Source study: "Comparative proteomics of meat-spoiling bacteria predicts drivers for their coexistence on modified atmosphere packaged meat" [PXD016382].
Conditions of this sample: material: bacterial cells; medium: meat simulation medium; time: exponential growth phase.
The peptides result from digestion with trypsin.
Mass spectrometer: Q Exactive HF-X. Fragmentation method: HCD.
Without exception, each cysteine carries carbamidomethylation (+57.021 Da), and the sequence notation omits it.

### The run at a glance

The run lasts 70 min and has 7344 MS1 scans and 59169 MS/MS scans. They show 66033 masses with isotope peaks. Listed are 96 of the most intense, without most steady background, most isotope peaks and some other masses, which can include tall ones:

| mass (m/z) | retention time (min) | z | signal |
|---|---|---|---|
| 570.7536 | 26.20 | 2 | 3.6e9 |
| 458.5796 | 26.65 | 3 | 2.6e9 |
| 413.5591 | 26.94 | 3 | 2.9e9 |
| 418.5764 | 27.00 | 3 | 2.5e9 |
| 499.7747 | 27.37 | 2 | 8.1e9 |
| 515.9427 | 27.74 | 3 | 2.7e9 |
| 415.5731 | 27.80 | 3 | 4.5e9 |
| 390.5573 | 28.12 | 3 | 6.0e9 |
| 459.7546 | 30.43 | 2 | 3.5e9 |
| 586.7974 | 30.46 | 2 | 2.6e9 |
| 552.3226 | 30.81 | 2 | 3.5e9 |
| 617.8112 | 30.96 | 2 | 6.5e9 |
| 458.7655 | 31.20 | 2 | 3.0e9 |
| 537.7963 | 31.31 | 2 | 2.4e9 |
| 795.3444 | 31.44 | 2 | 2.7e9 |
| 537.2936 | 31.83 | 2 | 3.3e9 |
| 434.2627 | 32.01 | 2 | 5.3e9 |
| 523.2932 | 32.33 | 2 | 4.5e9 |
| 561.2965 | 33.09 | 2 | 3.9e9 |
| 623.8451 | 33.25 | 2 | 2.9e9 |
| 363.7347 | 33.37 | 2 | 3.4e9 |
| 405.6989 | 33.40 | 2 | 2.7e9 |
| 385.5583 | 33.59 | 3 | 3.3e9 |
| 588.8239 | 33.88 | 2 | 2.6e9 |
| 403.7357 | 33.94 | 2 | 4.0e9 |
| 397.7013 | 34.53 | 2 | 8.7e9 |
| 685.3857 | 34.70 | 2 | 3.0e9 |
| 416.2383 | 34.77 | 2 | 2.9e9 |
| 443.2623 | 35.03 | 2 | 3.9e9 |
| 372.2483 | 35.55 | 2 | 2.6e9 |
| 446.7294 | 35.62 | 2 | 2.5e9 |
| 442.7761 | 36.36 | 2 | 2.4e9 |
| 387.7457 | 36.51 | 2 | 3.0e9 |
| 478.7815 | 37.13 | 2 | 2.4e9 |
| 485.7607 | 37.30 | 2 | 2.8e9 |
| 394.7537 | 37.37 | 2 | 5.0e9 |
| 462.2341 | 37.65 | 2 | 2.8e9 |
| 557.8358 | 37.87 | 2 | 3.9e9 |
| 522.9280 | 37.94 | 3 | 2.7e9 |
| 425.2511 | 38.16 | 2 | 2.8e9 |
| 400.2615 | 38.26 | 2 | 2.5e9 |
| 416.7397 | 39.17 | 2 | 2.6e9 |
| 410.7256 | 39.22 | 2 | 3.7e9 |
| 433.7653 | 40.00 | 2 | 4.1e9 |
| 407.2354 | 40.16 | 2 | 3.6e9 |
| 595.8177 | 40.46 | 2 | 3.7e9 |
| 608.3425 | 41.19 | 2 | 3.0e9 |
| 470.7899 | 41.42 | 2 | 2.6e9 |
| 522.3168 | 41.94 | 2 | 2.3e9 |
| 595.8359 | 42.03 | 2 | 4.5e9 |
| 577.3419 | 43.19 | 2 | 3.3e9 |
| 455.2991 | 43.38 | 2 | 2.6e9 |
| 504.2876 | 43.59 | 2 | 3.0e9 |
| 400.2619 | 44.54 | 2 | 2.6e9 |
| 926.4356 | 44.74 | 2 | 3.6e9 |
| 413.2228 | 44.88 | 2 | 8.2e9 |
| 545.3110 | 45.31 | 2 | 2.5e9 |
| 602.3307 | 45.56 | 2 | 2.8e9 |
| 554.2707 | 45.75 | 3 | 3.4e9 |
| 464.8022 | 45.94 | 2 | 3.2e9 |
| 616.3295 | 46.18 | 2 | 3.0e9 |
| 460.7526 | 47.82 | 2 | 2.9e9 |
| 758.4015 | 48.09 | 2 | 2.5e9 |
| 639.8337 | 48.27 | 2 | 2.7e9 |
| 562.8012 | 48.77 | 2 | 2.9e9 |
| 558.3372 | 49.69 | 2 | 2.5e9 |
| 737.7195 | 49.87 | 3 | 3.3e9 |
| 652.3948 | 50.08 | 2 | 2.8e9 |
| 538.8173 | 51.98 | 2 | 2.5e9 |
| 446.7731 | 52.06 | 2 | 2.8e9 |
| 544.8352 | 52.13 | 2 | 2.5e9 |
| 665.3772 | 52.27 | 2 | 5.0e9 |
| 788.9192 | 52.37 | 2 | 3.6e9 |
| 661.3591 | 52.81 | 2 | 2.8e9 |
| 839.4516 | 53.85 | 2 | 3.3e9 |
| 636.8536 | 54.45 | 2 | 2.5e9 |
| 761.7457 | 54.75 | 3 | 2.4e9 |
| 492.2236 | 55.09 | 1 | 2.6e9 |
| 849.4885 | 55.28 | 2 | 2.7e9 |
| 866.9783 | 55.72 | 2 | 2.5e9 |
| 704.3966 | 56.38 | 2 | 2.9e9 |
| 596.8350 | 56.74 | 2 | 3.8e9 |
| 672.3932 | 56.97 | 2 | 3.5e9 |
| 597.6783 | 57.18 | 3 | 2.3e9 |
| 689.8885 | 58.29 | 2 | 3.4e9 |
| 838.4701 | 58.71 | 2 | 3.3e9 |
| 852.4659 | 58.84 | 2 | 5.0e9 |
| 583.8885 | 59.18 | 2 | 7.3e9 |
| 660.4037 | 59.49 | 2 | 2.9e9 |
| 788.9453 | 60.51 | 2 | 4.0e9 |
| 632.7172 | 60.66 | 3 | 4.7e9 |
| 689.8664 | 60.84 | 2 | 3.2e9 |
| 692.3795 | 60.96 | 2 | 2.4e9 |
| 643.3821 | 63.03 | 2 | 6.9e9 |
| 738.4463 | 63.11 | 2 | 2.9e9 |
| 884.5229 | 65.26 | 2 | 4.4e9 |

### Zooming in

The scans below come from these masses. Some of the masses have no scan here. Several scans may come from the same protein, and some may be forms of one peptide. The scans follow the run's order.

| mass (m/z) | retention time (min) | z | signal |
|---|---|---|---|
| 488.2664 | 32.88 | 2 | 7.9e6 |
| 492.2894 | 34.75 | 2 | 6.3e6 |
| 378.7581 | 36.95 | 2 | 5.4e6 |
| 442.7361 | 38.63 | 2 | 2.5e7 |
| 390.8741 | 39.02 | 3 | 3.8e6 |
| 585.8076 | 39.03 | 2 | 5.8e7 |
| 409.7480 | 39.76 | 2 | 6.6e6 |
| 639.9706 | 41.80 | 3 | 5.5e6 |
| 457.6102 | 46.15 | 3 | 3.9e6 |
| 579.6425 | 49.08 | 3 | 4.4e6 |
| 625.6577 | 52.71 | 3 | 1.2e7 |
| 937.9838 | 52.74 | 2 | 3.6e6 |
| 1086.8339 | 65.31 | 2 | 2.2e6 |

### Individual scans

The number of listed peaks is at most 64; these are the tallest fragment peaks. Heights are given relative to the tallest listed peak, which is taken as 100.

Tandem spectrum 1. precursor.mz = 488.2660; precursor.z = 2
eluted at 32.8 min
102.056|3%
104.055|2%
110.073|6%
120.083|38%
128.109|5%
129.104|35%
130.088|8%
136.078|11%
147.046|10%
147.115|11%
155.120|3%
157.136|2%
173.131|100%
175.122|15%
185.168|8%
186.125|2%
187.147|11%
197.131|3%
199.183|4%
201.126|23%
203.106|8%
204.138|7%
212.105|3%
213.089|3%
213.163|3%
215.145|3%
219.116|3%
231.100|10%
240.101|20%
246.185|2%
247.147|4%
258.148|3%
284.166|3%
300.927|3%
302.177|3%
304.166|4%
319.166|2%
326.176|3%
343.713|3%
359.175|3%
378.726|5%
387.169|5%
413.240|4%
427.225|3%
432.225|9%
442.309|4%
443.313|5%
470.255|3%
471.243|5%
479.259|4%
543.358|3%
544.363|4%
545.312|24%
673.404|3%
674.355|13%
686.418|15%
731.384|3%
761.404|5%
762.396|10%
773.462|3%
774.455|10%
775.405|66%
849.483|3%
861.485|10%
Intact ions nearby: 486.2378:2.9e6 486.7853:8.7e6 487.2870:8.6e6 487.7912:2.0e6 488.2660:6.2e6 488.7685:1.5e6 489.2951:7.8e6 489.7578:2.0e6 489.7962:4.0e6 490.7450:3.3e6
Annotation:
175.122 → y1+
304.166 → y2+
432.225 → y3+
545.312 → y4+
674.355 → y5+
775.405 → y6+
201.126 → b2+
302.177 → b3+
284.166 → b3-H2O+
173.131 → a2+
479.259 → precursor-H2O++
203.106 → internal-TE-CO
213.089 → internal-TE-H2O
231.100 → internal-TE
102.056 → E immonium
Rank 1: SITELQER
Estimated probability: 99%
Next best: none found

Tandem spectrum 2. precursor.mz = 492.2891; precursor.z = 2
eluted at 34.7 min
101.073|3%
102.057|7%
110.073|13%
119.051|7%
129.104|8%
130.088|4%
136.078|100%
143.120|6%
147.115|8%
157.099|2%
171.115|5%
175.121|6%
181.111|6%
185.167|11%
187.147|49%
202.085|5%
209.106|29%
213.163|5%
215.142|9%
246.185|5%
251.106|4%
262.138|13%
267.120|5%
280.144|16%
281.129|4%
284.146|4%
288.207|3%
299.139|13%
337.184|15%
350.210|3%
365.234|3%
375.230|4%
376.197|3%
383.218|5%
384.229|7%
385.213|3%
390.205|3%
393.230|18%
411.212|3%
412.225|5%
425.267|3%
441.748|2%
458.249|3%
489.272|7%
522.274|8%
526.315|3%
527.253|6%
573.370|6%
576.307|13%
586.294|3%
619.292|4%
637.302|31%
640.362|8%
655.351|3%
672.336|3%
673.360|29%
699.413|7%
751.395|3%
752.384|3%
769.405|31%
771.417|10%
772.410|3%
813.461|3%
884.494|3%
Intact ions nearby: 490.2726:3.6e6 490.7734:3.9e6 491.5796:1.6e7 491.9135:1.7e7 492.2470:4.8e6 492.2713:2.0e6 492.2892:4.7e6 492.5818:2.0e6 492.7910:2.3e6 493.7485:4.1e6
Annotation:
147.115 → y1+
390.205 → y3+
489.272 → y4+
699.413 → y6+
350.210 → y6++
813.461 → y7+
884.494 → y8+
171.115 → b2+
129.104 → y1-H2O+
130.088 → y1-NH3+
143.120 → a2+
102.057 → E immonium
Rank 1: VANPLVENK
Estimated probability: 90%
Next best: none found
Probable second peptide in the scan: HAAIEDYPSNIDK [z=3] - b2+ 209.106, b3+ 280.144, y3+ 375.230, b4+ 393.230, b5+ 522.274, y5+ 576.307, b6+ 637.302, y6+ 673.360

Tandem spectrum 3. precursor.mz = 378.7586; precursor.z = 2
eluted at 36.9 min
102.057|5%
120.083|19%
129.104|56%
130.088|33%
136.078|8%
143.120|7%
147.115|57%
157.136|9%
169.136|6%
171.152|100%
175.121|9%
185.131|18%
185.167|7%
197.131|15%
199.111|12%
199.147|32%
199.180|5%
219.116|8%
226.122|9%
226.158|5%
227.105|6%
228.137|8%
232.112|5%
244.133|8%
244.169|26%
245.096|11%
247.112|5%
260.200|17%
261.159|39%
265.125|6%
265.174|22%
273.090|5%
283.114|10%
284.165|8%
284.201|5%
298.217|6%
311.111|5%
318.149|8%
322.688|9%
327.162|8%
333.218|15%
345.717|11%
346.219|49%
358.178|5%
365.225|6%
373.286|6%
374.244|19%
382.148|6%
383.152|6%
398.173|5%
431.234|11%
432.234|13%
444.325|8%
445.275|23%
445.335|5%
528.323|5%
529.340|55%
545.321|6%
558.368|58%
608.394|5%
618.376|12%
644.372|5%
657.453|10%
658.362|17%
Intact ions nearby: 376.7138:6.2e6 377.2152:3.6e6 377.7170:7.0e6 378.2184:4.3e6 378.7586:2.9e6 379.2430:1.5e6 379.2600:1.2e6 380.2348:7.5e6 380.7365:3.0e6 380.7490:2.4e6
Annotation:
147.115 → y1+
261.159 → y2+
374.244 → y3+
558.368 → y5+
199.147 → b2+
129.104 → y1-H2O+
130.088 → y1-NH3+
244.133 → y2-NH3+
171.152 → a2+
284.201 → internal-VIA
298.217 → internal-IAI
Rank 1: VVIAINK
Estimated probability: 75%
Next best: VVLAINK (prob. 15%)
The I/L forms fit the peaks equally well.

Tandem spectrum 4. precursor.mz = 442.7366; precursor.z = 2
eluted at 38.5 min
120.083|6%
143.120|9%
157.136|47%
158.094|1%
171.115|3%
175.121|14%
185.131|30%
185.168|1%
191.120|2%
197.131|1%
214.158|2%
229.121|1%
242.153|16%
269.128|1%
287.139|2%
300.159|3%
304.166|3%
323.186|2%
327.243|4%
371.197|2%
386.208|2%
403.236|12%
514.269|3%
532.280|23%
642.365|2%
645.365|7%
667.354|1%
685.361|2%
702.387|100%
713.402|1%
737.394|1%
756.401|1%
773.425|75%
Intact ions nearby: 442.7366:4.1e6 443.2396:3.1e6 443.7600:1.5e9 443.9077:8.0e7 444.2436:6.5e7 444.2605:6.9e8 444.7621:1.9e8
Annotation: nothing assigned
Rank 1: unassigned

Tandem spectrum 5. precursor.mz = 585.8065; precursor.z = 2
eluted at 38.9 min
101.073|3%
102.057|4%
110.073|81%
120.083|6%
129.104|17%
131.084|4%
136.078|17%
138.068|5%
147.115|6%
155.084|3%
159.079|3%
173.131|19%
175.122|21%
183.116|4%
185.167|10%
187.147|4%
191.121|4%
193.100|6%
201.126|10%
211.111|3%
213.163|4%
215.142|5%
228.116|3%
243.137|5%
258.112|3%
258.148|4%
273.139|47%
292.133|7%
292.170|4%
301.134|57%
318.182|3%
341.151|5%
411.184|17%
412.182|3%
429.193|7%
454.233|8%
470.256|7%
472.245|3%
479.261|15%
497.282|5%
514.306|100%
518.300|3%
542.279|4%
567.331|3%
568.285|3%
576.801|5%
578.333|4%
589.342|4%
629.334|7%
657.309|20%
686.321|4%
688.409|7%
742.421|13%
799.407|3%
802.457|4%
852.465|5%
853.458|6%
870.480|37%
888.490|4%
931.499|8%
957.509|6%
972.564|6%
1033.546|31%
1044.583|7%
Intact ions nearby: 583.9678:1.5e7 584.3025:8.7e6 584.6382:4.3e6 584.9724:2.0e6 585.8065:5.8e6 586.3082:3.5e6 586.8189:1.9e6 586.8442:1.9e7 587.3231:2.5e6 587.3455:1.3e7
Annotation:
175.122 → y1+
514.306 → y4+
629.334 → y5+
742.421 → y6+
870.480 → y7+
1033.546 → y8+
301.134 → b2+
429.193 → b3+
542.279 → b4+
657.309 → b5+
497.282 → y4-NH3+
852.465 → y7-H2O+
853.458 → y7-NH3+
411.184 → b3-H2O+
273.139 → a2+
576.801 → precursor-H2O++
215.142 → internal-LE-CO
243.137 → internal-LE
292.133 → internal-YQ
454.233 → internal-QIDP
101.073 → Q immonium
102.057 → E immonium
110.073 → H immonium
136.078 → Y immonium
Rank 1: HYQIDPLER
Estimated probability: 99%
Next best: none found

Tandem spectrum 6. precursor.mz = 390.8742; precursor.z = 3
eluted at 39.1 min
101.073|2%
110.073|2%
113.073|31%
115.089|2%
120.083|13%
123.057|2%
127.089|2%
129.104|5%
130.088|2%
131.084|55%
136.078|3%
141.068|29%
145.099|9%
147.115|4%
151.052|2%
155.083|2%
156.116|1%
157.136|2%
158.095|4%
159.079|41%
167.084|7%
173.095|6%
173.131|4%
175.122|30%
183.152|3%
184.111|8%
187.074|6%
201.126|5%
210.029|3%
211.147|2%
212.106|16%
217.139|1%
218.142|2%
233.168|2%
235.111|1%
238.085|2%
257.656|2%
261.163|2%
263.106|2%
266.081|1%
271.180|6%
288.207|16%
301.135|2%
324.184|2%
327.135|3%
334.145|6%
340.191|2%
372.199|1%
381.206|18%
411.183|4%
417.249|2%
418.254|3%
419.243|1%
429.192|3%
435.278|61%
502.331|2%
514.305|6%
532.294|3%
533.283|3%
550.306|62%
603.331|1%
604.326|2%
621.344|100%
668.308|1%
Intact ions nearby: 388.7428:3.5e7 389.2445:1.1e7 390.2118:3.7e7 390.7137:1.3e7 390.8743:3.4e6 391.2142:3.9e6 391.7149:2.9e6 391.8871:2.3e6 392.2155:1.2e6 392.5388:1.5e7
Same neutral mass as scan 5, in a different charge state and at about the same time. Shared peaks include scan 5's b2+, b3+, y1+ and y4+.
Annotation:
175.122 → y1+
417.249 → y3+
514.305 → y4+
257.656 → y4++
301.135 → b2+
429.192 → b3+
158.095 → y1-NH3+
411.183 → b3-H2O+
101.073 → Q immonium
110.073 → H immonium
136.078 → Y immonium
Rank 1: HYQIDPLER
Estimated probability: 85%
Next best: HYQIDPELR (prob. 5%)
These differ by one swap of neighbours.

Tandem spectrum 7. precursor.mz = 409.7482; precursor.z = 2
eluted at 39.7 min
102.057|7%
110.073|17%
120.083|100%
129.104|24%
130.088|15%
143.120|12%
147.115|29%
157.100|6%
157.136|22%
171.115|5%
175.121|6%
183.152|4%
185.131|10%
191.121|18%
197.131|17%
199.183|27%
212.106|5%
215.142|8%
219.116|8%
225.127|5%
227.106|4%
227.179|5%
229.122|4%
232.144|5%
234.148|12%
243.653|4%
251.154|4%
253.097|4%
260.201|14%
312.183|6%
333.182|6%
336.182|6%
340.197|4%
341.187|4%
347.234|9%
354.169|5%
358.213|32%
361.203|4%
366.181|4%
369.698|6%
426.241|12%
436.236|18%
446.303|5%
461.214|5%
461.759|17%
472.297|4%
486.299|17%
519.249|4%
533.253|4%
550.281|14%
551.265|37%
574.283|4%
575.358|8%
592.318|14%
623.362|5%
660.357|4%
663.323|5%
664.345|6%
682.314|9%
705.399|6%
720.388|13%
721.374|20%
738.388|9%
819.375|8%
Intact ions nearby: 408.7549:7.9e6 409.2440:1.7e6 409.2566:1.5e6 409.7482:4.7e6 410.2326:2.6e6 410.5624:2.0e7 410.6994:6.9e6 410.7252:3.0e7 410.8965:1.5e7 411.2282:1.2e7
Annotation:
147.115 → y1+
358.213 → y3+
592.318 → y5+
705.399 → y6+
227.179 → b2+
129.104 → y1-H2O+
130.088 → y1-NH3+
341.187 → y3-NH3+
199.183 → a2+
120.083 → F immonium
Rank 1: IISFPNK
Estimated probability: 45%
Next best: something else (prob. 55%)

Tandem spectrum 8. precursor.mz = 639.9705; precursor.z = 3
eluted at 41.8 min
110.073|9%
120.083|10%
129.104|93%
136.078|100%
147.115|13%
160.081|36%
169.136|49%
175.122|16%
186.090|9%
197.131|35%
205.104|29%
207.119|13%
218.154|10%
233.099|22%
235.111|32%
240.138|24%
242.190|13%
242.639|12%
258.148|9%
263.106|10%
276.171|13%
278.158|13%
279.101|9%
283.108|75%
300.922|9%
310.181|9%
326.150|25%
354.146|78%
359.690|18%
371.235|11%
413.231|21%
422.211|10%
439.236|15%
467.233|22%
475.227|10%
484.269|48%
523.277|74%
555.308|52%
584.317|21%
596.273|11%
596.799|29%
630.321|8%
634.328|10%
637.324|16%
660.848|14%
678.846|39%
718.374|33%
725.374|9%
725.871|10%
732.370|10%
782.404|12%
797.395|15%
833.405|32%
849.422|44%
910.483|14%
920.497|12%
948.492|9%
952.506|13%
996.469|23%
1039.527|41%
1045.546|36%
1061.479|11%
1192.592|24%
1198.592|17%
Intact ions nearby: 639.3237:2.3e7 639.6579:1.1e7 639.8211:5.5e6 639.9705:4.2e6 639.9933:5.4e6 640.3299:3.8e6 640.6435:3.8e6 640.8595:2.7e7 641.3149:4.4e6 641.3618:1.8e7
Annotation:
175.122 → y1+
782.404 → y6+
952.506 → y8+
630.321 → y11++
678.846 → y12++
263.106 → b2+
523.277 → y4-NH3+
235.111 → a2+
110.073 → H immonium
120.083 → F immonium
136.078 → Y immonium
Rank 1: DFNANPGSYGLQNVHER
Estimated probability: 90%
Next best: none found

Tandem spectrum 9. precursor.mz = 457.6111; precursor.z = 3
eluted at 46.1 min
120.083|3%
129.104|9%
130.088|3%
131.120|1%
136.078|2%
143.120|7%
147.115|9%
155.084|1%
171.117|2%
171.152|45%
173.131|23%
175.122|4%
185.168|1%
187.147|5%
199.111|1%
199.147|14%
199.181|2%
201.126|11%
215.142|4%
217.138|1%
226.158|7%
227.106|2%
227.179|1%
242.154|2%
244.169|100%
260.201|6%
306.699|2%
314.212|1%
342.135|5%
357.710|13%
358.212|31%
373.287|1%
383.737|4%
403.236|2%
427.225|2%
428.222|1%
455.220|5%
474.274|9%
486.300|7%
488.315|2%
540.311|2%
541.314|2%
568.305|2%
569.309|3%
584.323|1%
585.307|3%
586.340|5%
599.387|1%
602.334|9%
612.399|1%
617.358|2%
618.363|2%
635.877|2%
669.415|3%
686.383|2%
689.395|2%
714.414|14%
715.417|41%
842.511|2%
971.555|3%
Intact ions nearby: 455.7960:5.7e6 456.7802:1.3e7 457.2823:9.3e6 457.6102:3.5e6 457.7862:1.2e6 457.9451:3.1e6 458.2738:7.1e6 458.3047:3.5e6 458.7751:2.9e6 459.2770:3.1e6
Annotation:
147.115 → y1+
260.201 → y2+
486.300 → y4+
599.387 → y5+
842.511 → y7+
971.555 → y8+
586.340 → y10++
635.877 → y11++
199.147 → b2+
129.104 → y1-H2O+
130.088 → y1-NH3+
171.152 → a2+
Rank 1: VVSIEDKIPELK picked at isotope +1
Estimated probability: 95%
Next best: none found

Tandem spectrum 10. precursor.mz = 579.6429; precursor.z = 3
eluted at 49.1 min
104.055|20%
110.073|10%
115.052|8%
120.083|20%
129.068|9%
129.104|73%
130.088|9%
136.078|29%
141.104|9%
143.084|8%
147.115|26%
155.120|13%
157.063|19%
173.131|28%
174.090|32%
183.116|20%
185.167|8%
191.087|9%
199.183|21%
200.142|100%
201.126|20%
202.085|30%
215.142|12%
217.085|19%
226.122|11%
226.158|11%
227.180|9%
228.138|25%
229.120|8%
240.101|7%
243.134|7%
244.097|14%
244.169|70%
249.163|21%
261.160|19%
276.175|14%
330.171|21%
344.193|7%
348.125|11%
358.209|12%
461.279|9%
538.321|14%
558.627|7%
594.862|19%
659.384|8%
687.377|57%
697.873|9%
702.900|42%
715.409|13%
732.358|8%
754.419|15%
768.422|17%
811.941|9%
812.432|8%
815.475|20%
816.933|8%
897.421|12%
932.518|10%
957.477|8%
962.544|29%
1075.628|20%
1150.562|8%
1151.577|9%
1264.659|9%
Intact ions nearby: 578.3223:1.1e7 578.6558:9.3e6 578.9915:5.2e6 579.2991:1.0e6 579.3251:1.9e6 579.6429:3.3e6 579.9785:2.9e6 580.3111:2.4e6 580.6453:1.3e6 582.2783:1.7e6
Annotation:
147.115 → y1+
261.160 → y2+
461.279 → y4+
687.377 → y6+
344.193 → y6++
815.475 → y7+
962.544 → y8+
1075.628 → y9+
538.321 → y9++
594.862 → y10++
659.384 → y11++
702.900 → y12++
768.422 → y13++
811.941 → y14++
202.085 → b2+
129.104 → y1-H2O+
130.088 → y1-NH3+
174.090 → a2+
330.171 → internal-SEI
348.125 → internal-MSE
104.055 → M immonium
120.083 → F immonium
Rank 1: NSMSEIIFKPESLNK
Estimated probability: 99%
Next best: none found

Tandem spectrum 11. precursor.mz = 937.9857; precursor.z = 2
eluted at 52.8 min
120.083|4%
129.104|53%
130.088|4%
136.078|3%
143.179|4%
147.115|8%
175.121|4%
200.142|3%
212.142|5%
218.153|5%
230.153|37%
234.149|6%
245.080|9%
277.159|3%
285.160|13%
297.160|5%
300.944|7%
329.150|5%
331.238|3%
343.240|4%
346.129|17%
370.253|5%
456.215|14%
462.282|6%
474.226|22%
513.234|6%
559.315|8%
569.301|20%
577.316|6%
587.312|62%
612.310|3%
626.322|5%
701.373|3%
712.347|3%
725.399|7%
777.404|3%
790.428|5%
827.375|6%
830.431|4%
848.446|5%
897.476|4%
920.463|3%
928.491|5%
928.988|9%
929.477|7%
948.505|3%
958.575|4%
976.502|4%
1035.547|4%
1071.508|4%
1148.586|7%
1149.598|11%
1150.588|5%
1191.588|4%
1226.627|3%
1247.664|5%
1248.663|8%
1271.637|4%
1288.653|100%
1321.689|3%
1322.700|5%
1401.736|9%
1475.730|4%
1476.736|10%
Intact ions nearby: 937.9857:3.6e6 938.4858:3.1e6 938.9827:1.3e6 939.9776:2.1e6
Annotation:
147.115 → y1+
218.153 → y2+
331.238 → y3+
462.282 → y4+
577.316 → y5+
790.428 → y7+
976.502 → y8+
1191.588 → y10+
1288.653 → y11+
1401.736 → y12+
701.373 → y12++
245.080 → b2+
346.129 → b3+
474.226 → b4+
587.312 → b5+
129.104 → y1-H2O+
130.088 → y1-NH3+
200.142 → y2-H2O+
1271.637 → y11-NH3+
456.215 → b4-H2O+
569.301 → b5-H2O+
559.315 → a5+
928.988 → precursor-H2O++
929.477 → precursor-NH3++
212.142 → internal-TK-H2O
230.153 → internal-TK
329.150 → internal-NVD
343.240 → internal-TKI
712.347 → internal-PTNWNV
Rank 1: DETKIPTNWNVDMLAK
Estimated probability: 99%
Next best: none found

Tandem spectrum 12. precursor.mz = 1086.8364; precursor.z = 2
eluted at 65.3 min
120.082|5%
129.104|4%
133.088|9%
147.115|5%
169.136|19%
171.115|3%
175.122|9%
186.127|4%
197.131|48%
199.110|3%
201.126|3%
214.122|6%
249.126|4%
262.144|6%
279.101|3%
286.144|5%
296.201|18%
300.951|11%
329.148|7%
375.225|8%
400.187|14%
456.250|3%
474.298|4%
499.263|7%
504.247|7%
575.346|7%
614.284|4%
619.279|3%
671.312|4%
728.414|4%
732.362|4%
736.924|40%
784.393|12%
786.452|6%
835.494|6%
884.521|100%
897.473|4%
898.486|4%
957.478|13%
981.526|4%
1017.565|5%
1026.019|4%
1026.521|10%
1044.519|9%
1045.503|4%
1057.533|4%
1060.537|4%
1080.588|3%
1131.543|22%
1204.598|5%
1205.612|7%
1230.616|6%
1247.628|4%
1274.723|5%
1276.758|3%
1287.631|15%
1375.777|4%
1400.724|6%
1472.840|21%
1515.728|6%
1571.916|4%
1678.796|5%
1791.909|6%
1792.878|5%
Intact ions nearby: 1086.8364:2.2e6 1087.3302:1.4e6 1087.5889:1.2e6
Annotation: nothing assigned
Rank 1: no confident match

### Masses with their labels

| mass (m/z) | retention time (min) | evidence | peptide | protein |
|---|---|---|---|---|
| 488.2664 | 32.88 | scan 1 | SITELQER | Sensor histidine kinase (A0A1D2LZ96) |
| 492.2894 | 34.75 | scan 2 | VANPLVENK | Sensor histidine kinase (A0A1D2LZ96) |
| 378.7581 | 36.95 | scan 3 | VVIAINK (I or L uncertain) | divIB |
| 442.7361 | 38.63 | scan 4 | unknown | - |
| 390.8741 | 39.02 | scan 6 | HYQIDPLER | rlmBB |
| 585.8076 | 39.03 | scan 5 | HYQIDPLER | rlmBB |
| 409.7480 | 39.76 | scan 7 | IISFPNK (only a guess) | Sensor histidine kinase (A0A1D2LZ96), if the peptide is right |
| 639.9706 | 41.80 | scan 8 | DFNANPGSYGLQNVHER | Sensor histidine kinase (A0A1D2LZ96) |
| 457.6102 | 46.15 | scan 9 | VVSIEDKIPELK picked at isotope +1 | divIB |
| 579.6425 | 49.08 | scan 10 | NSMSEIIFKPESLNK | divIB |
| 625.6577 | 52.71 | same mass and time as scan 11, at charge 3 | DETKIPTNWNVDMLAK | rlmBB |
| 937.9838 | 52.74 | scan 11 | DETKIPTNWNVDMLAK | rlmBB |
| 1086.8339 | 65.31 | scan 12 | unknown | - |

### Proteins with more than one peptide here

- Scans 1, 2 and 8: 3 peptides of Sensor histidine kinase (CNY62_01610, A0A1D2LZ96). These scans cover residues 84-92, 109-116 and 303-319 of its 352 residues. Scan 7 may belong here too.
- Scans 3, 9 and 10: 3 peptides of Cell division protein DivIB (divIB, A0A1D2KPT4). These scans cover residues 9-20, 184-198 and 211-217 of its 264 residues.
- Scans 5, 6 and 11: 2 peptides of RNA methyltransferase (rlmBB, A0A1D2LU52). These scans cover residues 55-70 and 195-203 of its 260 residues.